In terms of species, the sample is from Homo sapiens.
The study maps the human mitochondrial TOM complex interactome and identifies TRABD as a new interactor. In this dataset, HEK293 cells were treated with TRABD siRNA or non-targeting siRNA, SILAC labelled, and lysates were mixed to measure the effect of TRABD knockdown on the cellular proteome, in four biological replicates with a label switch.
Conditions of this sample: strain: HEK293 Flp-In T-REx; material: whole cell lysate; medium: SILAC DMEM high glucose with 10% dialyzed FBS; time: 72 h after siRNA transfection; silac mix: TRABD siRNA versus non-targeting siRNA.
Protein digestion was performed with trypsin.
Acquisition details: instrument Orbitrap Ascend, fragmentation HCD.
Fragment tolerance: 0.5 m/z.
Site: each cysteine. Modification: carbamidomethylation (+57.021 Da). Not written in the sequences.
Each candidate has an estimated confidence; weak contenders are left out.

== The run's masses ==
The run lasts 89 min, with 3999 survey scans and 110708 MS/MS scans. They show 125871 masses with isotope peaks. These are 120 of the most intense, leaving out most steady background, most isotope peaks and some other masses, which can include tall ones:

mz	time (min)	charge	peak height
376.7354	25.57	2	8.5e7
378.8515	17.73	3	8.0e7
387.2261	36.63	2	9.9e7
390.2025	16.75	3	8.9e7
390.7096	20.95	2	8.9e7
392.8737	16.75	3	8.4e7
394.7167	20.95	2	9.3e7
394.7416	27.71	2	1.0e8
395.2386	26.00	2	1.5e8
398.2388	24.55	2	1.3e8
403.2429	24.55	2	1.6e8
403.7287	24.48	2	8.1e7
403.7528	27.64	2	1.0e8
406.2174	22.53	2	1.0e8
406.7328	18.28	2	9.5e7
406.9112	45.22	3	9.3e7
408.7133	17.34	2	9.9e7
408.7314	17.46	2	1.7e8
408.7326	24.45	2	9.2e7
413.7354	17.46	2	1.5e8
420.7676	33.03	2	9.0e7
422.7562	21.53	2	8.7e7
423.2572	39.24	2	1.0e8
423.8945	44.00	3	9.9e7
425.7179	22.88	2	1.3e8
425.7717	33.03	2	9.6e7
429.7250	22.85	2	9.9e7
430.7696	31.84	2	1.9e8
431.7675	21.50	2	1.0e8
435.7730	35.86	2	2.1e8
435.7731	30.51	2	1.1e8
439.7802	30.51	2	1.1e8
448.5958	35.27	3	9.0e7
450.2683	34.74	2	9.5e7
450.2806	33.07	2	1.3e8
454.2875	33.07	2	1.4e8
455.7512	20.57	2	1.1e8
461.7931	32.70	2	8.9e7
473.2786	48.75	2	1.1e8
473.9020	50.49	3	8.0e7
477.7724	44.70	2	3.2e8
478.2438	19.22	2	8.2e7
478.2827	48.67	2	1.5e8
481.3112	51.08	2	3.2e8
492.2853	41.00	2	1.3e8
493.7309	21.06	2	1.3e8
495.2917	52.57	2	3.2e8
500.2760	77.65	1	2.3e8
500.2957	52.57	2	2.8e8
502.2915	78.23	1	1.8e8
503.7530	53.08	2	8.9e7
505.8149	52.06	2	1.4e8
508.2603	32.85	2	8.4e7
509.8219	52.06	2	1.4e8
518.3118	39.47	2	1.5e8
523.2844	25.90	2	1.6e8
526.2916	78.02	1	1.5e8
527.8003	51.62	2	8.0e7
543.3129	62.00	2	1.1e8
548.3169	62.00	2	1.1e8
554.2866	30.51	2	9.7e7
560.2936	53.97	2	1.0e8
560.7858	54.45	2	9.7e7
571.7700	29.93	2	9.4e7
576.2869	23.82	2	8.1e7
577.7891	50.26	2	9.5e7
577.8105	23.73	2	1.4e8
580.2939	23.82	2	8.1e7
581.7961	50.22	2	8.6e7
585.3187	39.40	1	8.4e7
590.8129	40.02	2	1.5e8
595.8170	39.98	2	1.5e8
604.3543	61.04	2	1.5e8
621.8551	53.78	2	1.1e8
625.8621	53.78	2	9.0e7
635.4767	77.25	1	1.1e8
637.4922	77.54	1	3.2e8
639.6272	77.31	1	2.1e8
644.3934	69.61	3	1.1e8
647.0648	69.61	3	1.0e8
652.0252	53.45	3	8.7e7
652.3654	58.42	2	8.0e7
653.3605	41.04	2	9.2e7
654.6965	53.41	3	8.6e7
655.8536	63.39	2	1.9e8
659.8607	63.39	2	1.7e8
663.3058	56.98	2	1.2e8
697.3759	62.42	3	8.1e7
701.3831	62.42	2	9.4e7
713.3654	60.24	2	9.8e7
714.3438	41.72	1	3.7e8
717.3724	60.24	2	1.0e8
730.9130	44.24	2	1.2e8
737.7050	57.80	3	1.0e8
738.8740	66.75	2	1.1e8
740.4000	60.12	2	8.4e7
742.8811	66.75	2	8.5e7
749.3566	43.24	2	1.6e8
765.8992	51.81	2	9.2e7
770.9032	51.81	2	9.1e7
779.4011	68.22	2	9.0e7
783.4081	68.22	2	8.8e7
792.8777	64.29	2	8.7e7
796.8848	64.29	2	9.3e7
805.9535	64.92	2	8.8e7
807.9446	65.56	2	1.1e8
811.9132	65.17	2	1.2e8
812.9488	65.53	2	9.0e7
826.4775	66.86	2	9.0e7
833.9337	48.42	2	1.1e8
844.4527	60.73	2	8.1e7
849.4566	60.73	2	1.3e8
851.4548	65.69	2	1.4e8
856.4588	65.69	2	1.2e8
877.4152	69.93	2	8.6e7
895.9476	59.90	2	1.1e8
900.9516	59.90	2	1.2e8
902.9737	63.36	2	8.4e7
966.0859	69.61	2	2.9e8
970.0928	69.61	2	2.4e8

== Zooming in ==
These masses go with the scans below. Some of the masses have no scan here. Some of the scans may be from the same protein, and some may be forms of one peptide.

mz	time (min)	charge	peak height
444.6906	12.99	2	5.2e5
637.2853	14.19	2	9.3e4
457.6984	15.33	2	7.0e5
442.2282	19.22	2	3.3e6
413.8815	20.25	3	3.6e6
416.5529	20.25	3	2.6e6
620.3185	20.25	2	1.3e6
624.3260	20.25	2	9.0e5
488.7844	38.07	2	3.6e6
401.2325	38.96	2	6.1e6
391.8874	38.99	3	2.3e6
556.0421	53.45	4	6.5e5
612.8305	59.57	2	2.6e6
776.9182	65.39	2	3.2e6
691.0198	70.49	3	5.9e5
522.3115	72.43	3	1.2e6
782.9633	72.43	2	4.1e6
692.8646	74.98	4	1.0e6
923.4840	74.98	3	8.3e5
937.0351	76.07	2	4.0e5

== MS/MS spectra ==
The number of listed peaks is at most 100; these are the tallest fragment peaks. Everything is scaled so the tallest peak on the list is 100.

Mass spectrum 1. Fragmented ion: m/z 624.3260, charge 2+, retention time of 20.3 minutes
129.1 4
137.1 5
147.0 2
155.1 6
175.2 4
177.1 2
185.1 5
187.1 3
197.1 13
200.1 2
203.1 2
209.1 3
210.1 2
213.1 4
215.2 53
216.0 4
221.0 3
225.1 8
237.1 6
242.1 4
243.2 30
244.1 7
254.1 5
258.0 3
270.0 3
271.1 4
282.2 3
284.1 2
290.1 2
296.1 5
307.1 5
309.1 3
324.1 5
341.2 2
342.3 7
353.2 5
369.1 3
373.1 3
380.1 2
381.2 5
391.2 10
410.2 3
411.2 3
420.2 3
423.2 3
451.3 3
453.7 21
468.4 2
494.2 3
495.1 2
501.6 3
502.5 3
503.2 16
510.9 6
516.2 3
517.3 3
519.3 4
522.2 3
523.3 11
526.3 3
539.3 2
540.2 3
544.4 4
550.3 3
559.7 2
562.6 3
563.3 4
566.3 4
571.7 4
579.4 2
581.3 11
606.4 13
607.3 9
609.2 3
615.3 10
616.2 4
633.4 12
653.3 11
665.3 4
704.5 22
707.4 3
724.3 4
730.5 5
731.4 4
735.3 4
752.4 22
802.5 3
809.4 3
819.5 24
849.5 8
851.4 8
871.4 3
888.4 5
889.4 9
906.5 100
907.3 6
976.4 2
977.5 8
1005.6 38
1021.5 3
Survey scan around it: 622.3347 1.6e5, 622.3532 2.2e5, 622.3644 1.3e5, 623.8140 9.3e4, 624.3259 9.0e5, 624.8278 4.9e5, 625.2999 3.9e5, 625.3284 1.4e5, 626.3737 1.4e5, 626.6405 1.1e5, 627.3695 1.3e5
Marked peaks: 155.1 = y1 +K[Label:13C(6)15N(2)] | 391.2 = y3 +HV | 519.3 = y4 +Q | 633.4 = y5 +N | 704.5 = y6 +A | 819.5 = y7 +D | 906.5 = y8 +S | 453.7 = y8++ | 1005.6 = y9 +V | 503.2 = y9++ | 243.2 = b2 +EL | 342.3 = b3 +V | 544.4 = b5 +SD | 802.5 = y7-NH3 | 889.4 = y8-NH3 | 225.1 = b2-H2O | 526.3 = b5-H2O | 977.5 = b9-NH3 | 215.2 = a2
Best match: ELVSDANQHVK[Label:13C(6)15N(2)]
ID confidence: 99%
Could also be: none

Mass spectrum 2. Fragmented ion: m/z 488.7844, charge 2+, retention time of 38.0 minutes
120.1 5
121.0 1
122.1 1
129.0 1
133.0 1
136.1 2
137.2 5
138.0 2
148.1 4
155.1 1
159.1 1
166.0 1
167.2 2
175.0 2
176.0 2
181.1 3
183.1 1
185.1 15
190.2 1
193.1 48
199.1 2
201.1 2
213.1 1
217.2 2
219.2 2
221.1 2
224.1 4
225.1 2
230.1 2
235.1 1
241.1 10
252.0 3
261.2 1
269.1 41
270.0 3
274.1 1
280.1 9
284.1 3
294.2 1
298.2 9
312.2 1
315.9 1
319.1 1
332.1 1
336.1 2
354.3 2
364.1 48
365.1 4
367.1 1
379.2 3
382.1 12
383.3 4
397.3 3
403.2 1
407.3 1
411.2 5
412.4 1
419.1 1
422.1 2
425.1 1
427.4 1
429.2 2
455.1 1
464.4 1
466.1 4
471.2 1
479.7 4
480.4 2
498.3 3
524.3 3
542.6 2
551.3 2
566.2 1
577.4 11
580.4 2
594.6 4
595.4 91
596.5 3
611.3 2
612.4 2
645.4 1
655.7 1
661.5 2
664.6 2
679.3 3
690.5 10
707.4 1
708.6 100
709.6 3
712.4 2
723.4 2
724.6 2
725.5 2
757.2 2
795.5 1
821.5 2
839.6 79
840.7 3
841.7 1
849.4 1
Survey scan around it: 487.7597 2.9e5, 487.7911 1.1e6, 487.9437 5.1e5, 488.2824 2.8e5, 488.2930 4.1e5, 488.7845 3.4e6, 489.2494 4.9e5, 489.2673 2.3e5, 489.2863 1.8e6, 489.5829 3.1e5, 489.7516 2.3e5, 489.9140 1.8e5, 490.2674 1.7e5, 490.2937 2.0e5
Marked peaks: 185.1 = y1 +R[Label:13C(6)15N(4)] | 298.2 = y2 +L | 397.3 = y3 +V | 498.3 = y4 +T | 595.4 = y5 +P | 708.6 = y6 +L | 839.6 = y7 +M | 269.1 = b2 +HM | 382.1 = b3 +L | 580.4 = b5 +PT | 679.3 = b6 +V | 167.2 = y1-H2O | 280.1 = y2-H2O | 379.2 = y3-H2O | 577.4 = y5-H2O | 690.5 = y6-H2O | 821.5 = y7-H2O | 364.1 = b3-H2O | 241.1 = a2 | 365.1 = b3-H2O 13C | 383.3 = b3 13C | 596.5 = y5 13C | 709.6 = y6 13C | 840.7 = y7 13C
Best match: HMLPTVLR[Label:13C(6)15N(4)]
ID confidence: 99%
Could also be: none

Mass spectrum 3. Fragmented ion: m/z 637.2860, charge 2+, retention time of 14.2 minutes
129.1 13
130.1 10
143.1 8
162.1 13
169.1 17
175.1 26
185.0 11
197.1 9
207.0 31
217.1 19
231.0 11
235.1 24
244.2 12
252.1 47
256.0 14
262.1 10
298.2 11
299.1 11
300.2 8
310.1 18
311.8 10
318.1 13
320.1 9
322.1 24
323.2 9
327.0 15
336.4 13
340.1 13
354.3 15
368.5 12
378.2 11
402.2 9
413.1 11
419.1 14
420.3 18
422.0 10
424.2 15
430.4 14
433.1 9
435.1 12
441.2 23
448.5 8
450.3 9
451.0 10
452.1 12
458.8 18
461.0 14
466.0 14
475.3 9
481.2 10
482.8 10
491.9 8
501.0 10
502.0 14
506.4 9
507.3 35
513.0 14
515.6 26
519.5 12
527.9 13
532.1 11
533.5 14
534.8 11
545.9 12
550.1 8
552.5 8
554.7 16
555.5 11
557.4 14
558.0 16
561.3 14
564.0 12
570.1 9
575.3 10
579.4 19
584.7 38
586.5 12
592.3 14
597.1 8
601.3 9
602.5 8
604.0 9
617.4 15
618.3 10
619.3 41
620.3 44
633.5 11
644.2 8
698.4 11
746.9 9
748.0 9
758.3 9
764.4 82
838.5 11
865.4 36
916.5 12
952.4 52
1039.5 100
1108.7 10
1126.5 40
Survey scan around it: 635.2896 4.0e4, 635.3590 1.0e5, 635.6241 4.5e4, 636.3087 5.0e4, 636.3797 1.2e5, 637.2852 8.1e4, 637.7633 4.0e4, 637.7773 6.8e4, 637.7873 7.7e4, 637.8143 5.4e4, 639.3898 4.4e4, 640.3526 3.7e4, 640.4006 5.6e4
Marked peaks: 175.1 = y1 +R | 262.1 = y2 +S | 420.3 = y4 +SA | 507.3 = y5 +S | 318.1 = y6++ +Q | 764.4 = y7 +E | 865.4 = y8 +T | 952.4 = y9 +S | 1039.5 = y10 +S | 1126.5 = y11 +S | 235.1 = b2 +FS | 322.1 = b3 +S | 244.2 = y2-H2O | 402.2 = y4-H2O | 217.1 = b2-H2O | 207.0 = a2
Best match: FSSSTEQSSASR
ID confidence: 99%
Could also be: none

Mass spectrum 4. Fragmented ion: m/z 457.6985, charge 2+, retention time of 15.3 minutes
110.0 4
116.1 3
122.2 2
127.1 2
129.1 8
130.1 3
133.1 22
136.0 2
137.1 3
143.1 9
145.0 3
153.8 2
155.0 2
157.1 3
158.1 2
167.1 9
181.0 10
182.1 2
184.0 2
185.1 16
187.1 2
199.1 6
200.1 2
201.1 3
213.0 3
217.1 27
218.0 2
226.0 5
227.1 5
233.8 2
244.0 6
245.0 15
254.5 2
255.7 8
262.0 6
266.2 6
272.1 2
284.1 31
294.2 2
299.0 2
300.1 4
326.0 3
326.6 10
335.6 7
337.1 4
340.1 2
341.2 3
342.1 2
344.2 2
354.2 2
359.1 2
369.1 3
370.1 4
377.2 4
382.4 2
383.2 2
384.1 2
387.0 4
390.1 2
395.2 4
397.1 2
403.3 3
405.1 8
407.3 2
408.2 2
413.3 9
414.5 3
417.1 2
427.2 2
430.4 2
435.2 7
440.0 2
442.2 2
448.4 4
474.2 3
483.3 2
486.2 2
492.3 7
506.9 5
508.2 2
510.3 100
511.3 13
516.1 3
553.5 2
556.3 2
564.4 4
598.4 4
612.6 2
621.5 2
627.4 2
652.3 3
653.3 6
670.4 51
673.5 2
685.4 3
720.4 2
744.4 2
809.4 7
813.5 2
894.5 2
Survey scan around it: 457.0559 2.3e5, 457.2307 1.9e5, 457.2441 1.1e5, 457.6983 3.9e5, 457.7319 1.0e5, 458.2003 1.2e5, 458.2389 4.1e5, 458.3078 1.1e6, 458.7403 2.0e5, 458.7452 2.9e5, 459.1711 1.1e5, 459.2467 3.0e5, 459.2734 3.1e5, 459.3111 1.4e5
Marked peaks: 185.1 = y1 +R[Label:13C(6)15N(4)] | 284.1 = y2 +V | 413.3 = y3 +E | 510.3 = y4 +P | 255.7 = y4++ | 670.4 = y5 +C | 245.0 = b2 +DE | 405.1 = b3 +C | 167.1 = y1-H2O | 266.2 = y2-H2O | 395.2 = y3-H2O | 492.3 = y4-H2O | 652.3 = y5-H2O | 653.3 = y5-NH3 | 326.6 = y5-H2O++ | 227.1 = b2-H2O | 387.0 = b3-H2O | 217.1 = a2 | 377.2 = a3 | 511.3 = y4 13C
Best match: DECPEVR[Label:13C(6)15N(4)]
ID confidence: 99%
Could also be: none

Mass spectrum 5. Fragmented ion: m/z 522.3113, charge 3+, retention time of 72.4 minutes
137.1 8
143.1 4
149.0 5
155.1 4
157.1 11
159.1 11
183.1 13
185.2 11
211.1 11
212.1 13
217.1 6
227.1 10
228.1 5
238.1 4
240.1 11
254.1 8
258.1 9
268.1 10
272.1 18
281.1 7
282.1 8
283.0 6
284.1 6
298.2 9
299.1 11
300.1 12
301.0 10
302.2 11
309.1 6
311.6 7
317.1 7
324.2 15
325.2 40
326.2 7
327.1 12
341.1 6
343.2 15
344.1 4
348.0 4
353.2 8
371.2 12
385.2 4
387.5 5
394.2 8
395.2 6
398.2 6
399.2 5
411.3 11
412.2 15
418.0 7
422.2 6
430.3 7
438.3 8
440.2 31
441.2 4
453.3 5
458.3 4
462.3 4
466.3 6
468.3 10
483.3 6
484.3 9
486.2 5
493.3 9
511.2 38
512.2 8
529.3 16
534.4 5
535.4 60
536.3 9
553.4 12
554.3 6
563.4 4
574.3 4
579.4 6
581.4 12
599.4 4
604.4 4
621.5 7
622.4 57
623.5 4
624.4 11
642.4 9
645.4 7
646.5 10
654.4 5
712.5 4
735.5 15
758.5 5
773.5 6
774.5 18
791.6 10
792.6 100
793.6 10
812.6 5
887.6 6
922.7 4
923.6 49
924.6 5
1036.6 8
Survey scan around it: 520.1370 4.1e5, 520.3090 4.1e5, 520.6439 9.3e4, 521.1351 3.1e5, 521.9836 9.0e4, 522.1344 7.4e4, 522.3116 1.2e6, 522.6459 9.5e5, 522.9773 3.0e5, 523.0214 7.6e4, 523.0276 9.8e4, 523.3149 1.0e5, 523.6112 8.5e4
Marked peaks: 155.1 = y1 +K[Label:13C(6)15N(2)] | 212.1 = y2 +G | 325.2 = y3 +L | 438.3 = y4 +I | 535.4 = y5 +P | 622.4 = y6 +S | 735.5 = y7 +L | 792.6 = y8 +G | 923.6 = y9 +M | 462.3 = y9++ | 1036.6 = y10 +I | 159.1 = b2 +SA | 272.1 = b3 +L | 343.2 = b4 +A | 430.3 = b5 +S | 529.3 = b6 +V | 642.4 = b7 +I | 773.5 = b8 +M | 604.4 = y6-H2O | 774.5 = y8-H2O | 254.1 = b3-H2O | 412.2 = b5-H2O | 511.2 = b6-H2O | 624.4 = b7-H2O | 512.2 = b6-H2O 13C | 536.3 = y5 13C | 623.5 = y6 13C | 793.6 = y8 13C | 924.6 = y9 13C
Best match: SALASVIMGLSPILGK[Label:13C(6)15N(2)]
ID confidence: 99%
Could also be: none

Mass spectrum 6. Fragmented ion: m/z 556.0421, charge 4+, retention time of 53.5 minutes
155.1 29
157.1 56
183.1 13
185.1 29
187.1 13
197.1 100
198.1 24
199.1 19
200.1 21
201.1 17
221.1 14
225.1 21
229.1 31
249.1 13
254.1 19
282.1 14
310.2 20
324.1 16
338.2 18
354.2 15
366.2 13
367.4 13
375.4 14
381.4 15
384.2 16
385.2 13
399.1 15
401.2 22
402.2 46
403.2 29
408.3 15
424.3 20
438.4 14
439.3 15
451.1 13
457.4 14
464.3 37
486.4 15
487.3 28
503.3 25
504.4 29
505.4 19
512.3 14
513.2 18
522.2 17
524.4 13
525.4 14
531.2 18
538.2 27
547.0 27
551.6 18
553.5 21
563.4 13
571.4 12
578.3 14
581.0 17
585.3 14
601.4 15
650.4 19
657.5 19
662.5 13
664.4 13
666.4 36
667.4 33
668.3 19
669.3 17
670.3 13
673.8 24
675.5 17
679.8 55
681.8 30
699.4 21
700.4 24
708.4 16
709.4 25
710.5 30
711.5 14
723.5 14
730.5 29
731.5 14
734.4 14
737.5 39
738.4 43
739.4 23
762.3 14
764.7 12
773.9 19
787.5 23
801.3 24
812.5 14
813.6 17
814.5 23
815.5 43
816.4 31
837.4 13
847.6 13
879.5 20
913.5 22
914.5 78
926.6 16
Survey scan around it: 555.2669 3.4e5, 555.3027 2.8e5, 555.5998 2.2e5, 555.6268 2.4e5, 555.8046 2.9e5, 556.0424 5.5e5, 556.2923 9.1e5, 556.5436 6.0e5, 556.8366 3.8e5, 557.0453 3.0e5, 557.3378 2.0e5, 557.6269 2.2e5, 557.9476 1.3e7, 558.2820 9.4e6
Marked peaks: 155.1 = y1 +K[Label:13C(6)15N(2)] | 254.1 = y2 +V | 464.3 = y4 +PL | 563.4 = y5 +V | 710.5 = y6 +F | 847.6 = y7 +H | 581.0 = y10++ +LEA | 681.8 = y12++ +SD | 730.5 = y13++ +P | 773.9 = y14++ +S | 679.8 = y18+++ | 185.1 = b2 +AI | 538.2 = b5 +SHE | 338.2 = b6++ +H | 762.3 = b7 +S | 531.2 = b10++ +PSD | 879.5 = b16++ | 157.1 = a2 | 711.5 = y6 13C
Best match: AISHEHSPSDLEAHFVPLVK[Label:13C(6)15N(2)]
ID confidence: 99%
Could also be: none

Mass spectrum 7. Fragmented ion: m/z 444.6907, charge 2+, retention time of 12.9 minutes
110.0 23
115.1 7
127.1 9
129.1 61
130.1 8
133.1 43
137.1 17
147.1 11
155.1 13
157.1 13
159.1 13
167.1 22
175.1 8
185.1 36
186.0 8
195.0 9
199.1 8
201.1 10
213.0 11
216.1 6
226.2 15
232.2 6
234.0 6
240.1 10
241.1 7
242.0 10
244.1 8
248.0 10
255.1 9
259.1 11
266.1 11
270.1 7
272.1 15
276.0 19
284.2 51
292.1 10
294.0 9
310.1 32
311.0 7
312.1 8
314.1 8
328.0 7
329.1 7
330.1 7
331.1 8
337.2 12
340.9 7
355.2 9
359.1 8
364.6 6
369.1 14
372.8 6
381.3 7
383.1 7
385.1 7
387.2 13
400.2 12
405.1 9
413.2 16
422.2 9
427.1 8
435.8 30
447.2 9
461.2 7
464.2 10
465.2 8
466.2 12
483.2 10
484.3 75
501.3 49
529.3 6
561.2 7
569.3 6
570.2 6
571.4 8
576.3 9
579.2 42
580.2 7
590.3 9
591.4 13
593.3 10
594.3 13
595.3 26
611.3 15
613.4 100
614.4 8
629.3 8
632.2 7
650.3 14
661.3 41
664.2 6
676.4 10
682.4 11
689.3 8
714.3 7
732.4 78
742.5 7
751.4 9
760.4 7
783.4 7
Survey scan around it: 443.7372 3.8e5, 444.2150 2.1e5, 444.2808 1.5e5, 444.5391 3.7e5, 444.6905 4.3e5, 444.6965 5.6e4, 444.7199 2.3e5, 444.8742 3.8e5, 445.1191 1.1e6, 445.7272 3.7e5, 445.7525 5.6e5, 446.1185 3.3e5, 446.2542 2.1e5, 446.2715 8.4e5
Marked peaks: 185.1 = y1 +R[Label:13C(6)15N(4)] | 284.2 = y2 +V | 413.2 = y3 +E | 484.3 = y4 +A | 613.4 = y5 +E | 276.0 = b2 +DC | 405.1 = b3 +E | 167.1 = y1-H2O | 466.2 = y4-H2O | 595.3 = y5-H2O | 248.0 = a2 | 387.2 = y6++ or b3-H2O | 435.8 = p-H2O++ | 614.4 = y5 13C
Best match: DCEAEVR[Label:13C(6)15N(4)]
ID confidence: 99%
Could also be: none

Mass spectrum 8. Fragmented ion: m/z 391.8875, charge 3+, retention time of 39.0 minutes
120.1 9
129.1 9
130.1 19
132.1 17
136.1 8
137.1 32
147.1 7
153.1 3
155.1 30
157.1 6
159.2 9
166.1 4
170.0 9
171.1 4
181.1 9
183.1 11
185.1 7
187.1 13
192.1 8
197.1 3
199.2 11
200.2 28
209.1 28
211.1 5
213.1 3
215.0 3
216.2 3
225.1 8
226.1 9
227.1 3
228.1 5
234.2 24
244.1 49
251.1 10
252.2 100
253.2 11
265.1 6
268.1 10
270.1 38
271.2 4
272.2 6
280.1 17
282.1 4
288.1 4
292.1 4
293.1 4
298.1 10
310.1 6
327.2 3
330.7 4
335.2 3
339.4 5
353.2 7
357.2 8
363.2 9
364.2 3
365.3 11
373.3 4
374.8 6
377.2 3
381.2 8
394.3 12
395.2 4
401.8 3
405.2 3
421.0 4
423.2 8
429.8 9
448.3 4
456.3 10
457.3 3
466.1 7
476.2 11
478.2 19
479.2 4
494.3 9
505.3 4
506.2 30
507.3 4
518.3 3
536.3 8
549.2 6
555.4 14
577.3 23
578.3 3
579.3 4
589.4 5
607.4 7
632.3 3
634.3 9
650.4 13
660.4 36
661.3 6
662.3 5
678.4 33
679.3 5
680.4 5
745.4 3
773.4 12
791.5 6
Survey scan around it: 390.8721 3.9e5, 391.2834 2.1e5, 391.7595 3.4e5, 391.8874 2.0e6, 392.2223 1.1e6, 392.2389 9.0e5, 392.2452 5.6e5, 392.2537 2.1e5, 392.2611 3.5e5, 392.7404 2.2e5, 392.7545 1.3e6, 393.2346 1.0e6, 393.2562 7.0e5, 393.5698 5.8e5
Marked peaks: 155.1 = y1 +K[Label:13C(6)15N(2)] | 252.2 = y2 +P | 365.3 = y3 +I | 183.1 = y3++ | 478.2 = y4 +I | 579.3 = y5 +T | 650.4 = y6 +A | 394.3 = y7++ +H | 429.8 = y8++ +A | 405.2 = b7++ | 137.1 = y1-H2O | 234.2 = y2-H2O | 506.2 = b4-H2O | 288.1 = a2 | 298.1 = b5++ or b2-H2O | 159.2 = imm(W) | 479.2 = y4 13C | 507.3 = b4-H2O 13C
Best match: EWAHATIIPK[Label:13C(6)15N(2)]
ID confidence: 99%
Could also be: none

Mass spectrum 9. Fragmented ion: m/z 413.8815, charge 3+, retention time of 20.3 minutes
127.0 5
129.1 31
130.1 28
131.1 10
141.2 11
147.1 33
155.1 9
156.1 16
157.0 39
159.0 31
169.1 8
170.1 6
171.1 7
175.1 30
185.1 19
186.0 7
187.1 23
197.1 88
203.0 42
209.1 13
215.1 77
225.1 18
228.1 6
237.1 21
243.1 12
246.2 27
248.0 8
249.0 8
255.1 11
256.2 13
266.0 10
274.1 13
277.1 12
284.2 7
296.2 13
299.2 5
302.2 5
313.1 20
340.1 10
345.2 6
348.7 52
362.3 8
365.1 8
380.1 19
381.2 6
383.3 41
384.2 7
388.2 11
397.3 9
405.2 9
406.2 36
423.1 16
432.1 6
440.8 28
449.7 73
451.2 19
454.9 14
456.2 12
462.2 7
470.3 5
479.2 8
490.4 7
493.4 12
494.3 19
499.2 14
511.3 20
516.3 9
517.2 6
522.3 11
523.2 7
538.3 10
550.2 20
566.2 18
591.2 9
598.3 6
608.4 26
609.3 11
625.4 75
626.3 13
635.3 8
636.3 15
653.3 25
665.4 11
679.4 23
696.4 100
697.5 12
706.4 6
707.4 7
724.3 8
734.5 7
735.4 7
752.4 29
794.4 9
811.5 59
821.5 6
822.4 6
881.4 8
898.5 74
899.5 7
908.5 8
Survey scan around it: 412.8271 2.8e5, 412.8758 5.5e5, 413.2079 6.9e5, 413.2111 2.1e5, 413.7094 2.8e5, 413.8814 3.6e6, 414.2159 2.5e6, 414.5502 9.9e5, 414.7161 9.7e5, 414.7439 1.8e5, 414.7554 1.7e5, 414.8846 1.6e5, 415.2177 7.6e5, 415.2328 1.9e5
Compared with scan 1, the neutral mass is about 8.01 Da lighter. The peaks in common include scan 1's b2. Moved by the same mass: that scan's y1 to 147.1, y3 to 383.3, y4 to 511.3, y5 to 625.4, y6 to 696.4.
Marked peaks: 147.1 = y1 +K | 246.2 = y2 +V | 383.3 = y3 +H | 511.3 = y4 +Q | 256.2 = y4++ | 625.4 = y5 +N | 313.1 = y5++ | 696.4 = y6 +A | 348.7 = y6++ | 811.5 = y7 +D | 406.2 = y7++ | 898.5 = y8 +S | 449.7 = y8++ | 243.1 = b2 +EL | 129.1 = y1-H2O | 493.4 = y4-H2O | 494.3 = y4-NH3 | 608.4 = y5-NH3 | 679.4 = y6-NH3 | 881.4 = y8-NH3 | 299.2 = b6-H2O++ | 215.1 = a2 | 384.2 = y3 13C | 609.3 = y5-NH3 13C | 626.3 = y5 13C | 697.5 = y6 13C | 899.5 = y8 13C
Best match: ELVSDANQHVK
ID confidence: 99%
Could also be: none

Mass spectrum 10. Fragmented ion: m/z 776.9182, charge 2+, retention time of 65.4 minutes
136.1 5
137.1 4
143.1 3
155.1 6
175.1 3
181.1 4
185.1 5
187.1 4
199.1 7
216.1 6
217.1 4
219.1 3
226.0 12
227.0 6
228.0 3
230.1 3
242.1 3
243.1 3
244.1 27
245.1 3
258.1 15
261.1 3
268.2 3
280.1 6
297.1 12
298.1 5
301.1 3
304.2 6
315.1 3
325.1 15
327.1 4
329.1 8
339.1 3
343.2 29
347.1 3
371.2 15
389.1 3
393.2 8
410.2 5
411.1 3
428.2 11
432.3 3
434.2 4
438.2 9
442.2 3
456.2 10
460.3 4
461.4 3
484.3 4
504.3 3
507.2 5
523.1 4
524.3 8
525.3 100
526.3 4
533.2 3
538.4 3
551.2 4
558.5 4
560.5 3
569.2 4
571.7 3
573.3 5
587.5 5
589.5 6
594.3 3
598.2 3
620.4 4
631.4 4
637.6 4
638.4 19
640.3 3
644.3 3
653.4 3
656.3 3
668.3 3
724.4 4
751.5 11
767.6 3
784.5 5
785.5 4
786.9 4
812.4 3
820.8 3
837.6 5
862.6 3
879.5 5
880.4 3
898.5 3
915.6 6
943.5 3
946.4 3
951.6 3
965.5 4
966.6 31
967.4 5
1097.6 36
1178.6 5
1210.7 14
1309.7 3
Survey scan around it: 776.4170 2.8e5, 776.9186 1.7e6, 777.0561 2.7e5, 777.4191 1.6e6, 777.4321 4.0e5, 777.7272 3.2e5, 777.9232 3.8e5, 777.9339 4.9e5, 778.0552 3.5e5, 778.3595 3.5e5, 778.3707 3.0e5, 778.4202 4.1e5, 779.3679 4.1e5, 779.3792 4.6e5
Marked peaks: 155.1 = y1 +K[Label:13C(6)15N(2)] | 268.2 = y2 +I | 428.2 = y3 +C | 525.3 = y4 +P | 638.4 = y5 +L | 751.5 = y6 +I | 879.5 = y7 +Q | 966.6 = y8 +S | 1097.6 = y9 +M | 1210.7 = y10 +I | 1309.7 = y11 +V | 244.1 = b2 +EN | 343.2 = b3 +V | 456.2 = b4 +I | 915.6 = b8 | 620.4 = y5-H2O | 226.0 = b2-H2O | 325.1 = b3-H2O | 438.2 = b4-H2O | 569.2 = b5-H2O | 656.3 = b6-H2O | 898.5 = b8-NH3 | 216.1 = a2 | 315.1 = a3 | 526.3 = y4 13C | 880.4 = y7 13C
Best match: ENVIMSQILPCIK[Label:13C(6)15N(2)]
ID confidence: 99%
Could also be: none

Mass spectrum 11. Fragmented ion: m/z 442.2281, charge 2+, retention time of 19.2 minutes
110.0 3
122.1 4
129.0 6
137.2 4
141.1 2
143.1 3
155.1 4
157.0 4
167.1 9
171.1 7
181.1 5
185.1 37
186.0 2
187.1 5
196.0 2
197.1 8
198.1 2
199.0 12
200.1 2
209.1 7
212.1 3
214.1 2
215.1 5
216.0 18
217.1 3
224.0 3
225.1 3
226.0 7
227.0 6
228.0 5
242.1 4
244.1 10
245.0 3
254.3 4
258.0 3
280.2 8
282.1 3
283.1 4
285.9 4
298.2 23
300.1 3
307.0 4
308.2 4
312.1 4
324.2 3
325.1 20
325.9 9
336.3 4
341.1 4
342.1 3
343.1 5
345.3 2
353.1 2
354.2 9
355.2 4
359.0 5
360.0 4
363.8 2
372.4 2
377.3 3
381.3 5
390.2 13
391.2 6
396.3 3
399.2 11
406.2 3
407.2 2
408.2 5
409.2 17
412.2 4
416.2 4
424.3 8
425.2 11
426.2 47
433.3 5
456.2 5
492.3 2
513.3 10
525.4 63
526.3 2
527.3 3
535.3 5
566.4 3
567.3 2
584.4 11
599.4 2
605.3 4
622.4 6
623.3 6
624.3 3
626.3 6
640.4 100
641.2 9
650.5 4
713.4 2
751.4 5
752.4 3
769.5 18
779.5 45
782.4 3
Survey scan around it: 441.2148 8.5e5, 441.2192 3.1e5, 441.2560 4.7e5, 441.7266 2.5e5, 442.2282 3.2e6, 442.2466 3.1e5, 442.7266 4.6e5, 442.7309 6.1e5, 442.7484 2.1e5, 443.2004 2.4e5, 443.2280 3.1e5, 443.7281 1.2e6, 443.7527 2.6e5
Marked peaks: 185.1 = y1 +R[Label:13C(6)15N(4)] | 298.2 = y2 +L | 426.2 = y3 +Q | 525.4 = y4 +V | 640.4 = y5 +D | 769.5 = y6 +E | 244.1 = b2 +NE | 167.1 = y1-H2O | 280.2 = y2-H2O | 409.2 = y3-NH3 | 622.4 = y5-H2O | 751.4 = y6-H2O | 341.1 = b3-H2O | 216.0 = a2 | 526.3 = y4 13C | 641.2 = y5 13C
Best match: NEDVQLR[Label:13C(6)15N(4)]
ID confidence: 99%
Could also be: none

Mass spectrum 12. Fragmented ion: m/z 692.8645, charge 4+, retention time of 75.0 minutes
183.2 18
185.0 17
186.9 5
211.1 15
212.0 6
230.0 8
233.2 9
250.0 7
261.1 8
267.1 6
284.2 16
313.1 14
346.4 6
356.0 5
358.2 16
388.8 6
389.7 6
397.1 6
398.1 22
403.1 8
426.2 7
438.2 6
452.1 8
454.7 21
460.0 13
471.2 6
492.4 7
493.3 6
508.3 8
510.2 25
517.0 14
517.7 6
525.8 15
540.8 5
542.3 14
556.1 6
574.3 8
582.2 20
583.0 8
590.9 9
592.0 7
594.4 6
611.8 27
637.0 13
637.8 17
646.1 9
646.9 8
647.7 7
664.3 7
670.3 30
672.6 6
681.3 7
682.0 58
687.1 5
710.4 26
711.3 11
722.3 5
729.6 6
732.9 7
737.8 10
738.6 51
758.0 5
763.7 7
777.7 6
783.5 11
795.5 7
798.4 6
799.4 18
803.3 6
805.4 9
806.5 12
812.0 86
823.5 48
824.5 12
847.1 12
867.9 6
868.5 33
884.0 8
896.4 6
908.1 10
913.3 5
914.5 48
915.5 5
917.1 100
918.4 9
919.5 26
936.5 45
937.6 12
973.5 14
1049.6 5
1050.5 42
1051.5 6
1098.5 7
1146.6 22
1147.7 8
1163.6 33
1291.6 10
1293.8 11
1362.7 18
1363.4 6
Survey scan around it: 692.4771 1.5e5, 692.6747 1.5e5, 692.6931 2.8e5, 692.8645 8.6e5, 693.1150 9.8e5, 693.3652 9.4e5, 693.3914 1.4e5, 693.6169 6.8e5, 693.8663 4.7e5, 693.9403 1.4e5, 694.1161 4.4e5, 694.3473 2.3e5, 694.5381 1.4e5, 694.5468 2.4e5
Compared with scan 4, this peptide measures about 1854.05 Da heavier. Recurring here: scan 4's y1, y2, y4 and y5.
Marked peaks: 185.0 = y1 +R[Label:13C(6)15N(4)] | 284.2 = y2 +V | 510.2 = y4 +PE | 670.3 = y5 +C | 799.4 = y6 +E | 914.5 = y7 +D | 1050.5 = y8 +K[Label:13C(6)15N(2)] | 525.8 = y8++ | 1163.6 = y9 +L | 1291.6 = y10 +Q | 1362.7 = y11 +A | 682.0 = y11++ | 738.6 = y12++ +L | 812.0 = y13++ +F | 868.5 = y14++ +L | 917.1 = y15++ +P | 611.8 = y15+++ | 973.5 = y16++ +L | 1098.5 = y18++ +HL | 847.1 = y21+++ +TIE | 230.0 = b2 +DN | 710.4 = b6 | 823.5 = b7 +L | 936.5 = b8 +L | 1146.6 = b10 +PL | 1293.8 = b11 +F | 492.4 = y4-H2O | 896.4 = y7-H2O | 908.1 = y15-H2O++ | 313.1 = b3-H2O | 426.2 = b4-H2O | 805.4 = b7-H2O | 806.5 = b7-NH3 | 918.4 = b8-H2O | 711.3 = b6 13C | 824.5 = b7 13C | 915.5 = y7 13C | 937.6 = b8 13C | 1051.5 = y8 13C | 1147.7 = b10 13C
Best match: DNTIEHLLPLFLAQLK[Label:13C(6)15N(2)]DECPEVR[Label:13C(6)15N(4)]
ID confidence: 99%
Could also be: none

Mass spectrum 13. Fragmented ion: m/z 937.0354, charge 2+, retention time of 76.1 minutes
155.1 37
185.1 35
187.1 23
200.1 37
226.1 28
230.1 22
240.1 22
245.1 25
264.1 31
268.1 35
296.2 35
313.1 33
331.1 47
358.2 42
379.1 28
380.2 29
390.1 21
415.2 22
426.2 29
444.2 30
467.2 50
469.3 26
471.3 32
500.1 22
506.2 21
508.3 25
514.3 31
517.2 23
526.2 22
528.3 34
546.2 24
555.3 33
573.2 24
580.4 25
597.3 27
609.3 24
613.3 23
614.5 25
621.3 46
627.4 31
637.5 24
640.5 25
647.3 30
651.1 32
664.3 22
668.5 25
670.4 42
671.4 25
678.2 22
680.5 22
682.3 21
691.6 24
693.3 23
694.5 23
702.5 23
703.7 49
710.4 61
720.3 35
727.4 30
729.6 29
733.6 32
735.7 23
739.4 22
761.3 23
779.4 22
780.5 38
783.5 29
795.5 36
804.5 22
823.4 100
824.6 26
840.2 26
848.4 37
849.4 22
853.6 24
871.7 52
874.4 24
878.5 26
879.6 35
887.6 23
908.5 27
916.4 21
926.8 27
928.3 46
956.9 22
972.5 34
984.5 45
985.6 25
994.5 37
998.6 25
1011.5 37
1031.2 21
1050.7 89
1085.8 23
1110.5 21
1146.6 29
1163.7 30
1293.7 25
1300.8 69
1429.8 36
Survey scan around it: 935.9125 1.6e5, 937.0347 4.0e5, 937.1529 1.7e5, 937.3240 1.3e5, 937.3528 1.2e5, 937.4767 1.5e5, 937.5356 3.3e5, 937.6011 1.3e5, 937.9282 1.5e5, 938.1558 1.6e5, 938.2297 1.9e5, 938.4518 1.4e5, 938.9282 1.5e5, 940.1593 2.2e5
Relative to scan 12, the neutral mass is about 895.37 Da lighter. Shared peaks include scan 12's b2, b6, b7, b10 and b11. Shifted by that mass, divided by the ion's charge: that scan's y8 to 155.1 (y1 here), y9 to 268.1 (y2 here), y11 to 467.2 (y4 here), y18++ to 651.1 (y11++ here).
Marked peaks: 155.1 = y1 +K[Label:13C(6)15N(2)] | 268.1 = y2 +L | 467.2 = y4 +AQ | 580.4 = y5 +L | 727.4 = y6 +F | 1050.7 = y9 +LPL | 1163.7 = y10 +L | 1300.8 = y11 +H | 651.1 = y11++ | 1429.8 = y12 +E | 879.6 = y15++ +NTI | 230.1 = b2 +DN | 331.1 = b3 +T | 444.2 = b4 +I | 573.2 = b5 +E | 710.4 = b6 +H | 823.4 = b7 +L | 1146.6 = b10 +LPL | 1293.7 = b11 +F | 313.1 = b3-H2O | 426.2 = b4-H2O | 693.3 = b6-NH3 | 682.3 = a6 | 928.3 = p-H2O++ | 824.6 = b7 13C
Best match: DNTIEHLLPLFLAQLK[Label:13C(6)15N(2)]
ID confidence: 99%
Could also be: none

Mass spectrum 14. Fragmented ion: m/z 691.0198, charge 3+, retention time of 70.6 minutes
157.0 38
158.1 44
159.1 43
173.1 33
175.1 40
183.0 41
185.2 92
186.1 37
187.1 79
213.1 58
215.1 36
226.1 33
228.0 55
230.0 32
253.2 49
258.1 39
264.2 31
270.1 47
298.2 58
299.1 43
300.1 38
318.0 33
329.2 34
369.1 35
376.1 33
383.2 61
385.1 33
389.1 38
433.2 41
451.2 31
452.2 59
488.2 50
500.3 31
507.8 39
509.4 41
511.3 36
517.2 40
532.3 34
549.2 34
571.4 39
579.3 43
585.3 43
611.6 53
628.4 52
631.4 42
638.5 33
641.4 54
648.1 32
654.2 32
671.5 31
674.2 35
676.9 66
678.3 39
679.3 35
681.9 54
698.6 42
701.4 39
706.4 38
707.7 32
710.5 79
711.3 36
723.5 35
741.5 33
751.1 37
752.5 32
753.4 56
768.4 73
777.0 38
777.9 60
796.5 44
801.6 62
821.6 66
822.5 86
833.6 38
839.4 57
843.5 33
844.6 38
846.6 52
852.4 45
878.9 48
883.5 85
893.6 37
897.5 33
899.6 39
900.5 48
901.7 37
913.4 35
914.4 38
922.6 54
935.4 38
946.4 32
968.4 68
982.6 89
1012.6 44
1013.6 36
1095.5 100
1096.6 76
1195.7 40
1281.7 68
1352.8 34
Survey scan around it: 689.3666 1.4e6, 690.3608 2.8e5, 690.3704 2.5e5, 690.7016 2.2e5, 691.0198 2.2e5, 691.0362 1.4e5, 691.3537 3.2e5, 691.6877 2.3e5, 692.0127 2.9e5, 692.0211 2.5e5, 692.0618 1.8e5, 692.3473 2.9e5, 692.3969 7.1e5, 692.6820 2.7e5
Marked peaks: 185.2 = y1 +R[Label:13C(6)15N(4)] | 298.2 = y2 +I | 369.1 = y3 +A | 532.3 = y4 +Y | 631.4 = y5 +V | 768.4 = y6 +H | 883.5 = y7 +D | 982.6 = y8 +V | 1095.5 = y9 +L | 1281.7 = y10 +W | 641.4 = y10++ | 1352.8 = y11 +A | 676.9 = y11++ | 822.5 = y13++ +CM | 878.9 = y14++ +L | 922.6 = y15++ +S | 852.4 = b14++ | 159.1 = imm(W) | 1096.6 = y9 13C
Best match: LNSLCMAWLVDHVYAIR[Label:13C(6)15N(4)]
ID confidence: 99%
Could also be: none

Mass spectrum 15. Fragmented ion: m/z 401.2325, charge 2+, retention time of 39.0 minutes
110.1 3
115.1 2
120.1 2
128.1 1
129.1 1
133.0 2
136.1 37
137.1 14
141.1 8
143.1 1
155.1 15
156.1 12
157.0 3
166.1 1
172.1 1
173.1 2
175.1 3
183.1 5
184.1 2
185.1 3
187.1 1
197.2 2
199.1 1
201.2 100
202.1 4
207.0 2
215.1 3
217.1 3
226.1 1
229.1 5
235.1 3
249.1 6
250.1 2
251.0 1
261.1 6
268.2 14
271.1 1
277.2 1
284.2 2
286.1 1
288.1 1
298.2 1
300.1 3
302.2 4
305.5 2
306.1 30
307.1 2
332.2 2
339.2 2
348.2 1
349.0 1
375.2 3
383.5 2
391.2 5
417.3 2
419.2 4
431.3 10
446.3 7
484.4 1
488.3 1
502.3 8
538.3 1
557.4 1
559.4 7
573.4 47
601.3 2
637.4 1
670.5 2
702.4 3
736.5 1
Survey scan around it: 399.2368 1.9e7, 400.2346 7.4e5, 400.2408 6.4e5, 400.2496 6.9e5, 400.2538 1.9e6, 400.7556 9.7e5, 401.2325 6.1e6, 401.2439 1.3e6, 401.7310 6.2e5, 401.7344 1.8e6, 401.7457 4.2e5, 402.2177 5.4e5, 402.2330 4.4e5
Marked peaks: 155.1 = y1 +K[Label:13C(6)15N(2)] | 302.2 = y2 +F | 702.4 = y6 | 201.2 = b2 +VT | 183.1 = b2-H2O
Best match: VTLADFK[Label:13C(6)15N(2)]
ID confidence: 95%
Could also be: none

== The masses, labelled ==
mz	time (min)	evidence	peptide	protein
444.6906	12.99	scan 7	DCEAEVR[Label:13C(6)15N(4)]	PPP2R1A (or a close relative)
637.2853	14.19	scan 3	FSSSTEQSSASR	DVL3 (or a close relative)
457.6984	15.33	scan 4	DECPEVR[Label:13C(6)15N(4)]	PPP2R1A
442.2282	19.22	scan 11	NEDVQLR[Label:13C(6)15N(4)]	PPP2R1A (or a close relative)
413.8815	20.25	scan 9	ELVSDANQHVK	PPP2R1A
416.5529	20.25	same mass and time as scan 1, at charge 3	ELVSDANQHVK[Label:13C(6)15N(2)]	PPP2R1A
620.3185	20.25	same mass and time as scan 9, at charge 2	ELVSDANQHVK	PPP2R1A
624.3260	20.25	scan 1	ELVSDANQHVK[Label:13C(6)15N(2)]	PPP2R1A
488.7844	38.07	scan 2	HMLPTVLR[Label:13C(6)15N(4)]	PPP2R1A
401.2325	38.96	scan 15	VTLADFK[Label:13C(6)15N(2)]	DVL3 (or a close relative)
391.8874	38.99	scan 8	EWAHATIIPK[Label:13C(6)15N(2)]	PPP2R1A
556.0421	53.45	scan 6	AISHEHSPSDLEAHFVPLVK[Label:13C(6)15N(2)]	PPP2R1A
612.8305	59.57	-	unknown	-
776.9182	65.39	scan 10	ENVIMSQILPCIK[Label:13C(6)15N(2)]	PPP2R1A
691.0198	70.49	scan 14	LNSLCMAWLVDHVYAIR[Label:13C(6)15N(4)]	PPP2R1A (or a close relative)
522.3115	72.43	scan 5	SALASVIMGLSPILGK[Label:13C(6)15N(2)]	PPP2R1A
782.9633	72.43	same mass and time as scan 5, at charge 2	SALASVIMGLSPILGK[Label:13C(6)15N(2)]	PPP2R1A
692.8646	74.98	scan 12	DNTIEHLLPLFLAQLK[Label:13C(6)15N(2)]DECPEVR[Label:13C(6)15N(4)]	PPP2R1A
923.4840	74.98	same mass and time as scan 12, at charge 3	DNTIEHLLPLFLAQLK[Label:13C(6)15N(2)]DECPEVR[Label:13C(6)15N(4)]	PPP2R1A
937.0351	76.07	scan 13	DNTIEHLLPLFLAQLK[Label:13C(6)15N(2)]	PPP2R1A

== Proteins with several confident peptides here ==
- Scans 1, 2, 4, 5, 6, 7, 8, 9, 10, 11, 12, 13 and 14: 12 peptides of Serine/threonine-protein phosphatase 2A 65 kDa regulatory subunit A alpha isoform (PPP2R1A, P30153). These scans cover residues 22-28, 114-133, 293-299, 319-381, 443-459, 476-485 and 520-527 of its 589 residues. 3 of the peptides could also come from a close relative.
- Scans 3 and 15: 2 peptides of Segment polarity protein dishevelled homolog DVL-3 (DVL3, Q92997). These scans cover residues 28-34 and 201-212 of its 716 residues. Each could also come from a close relative.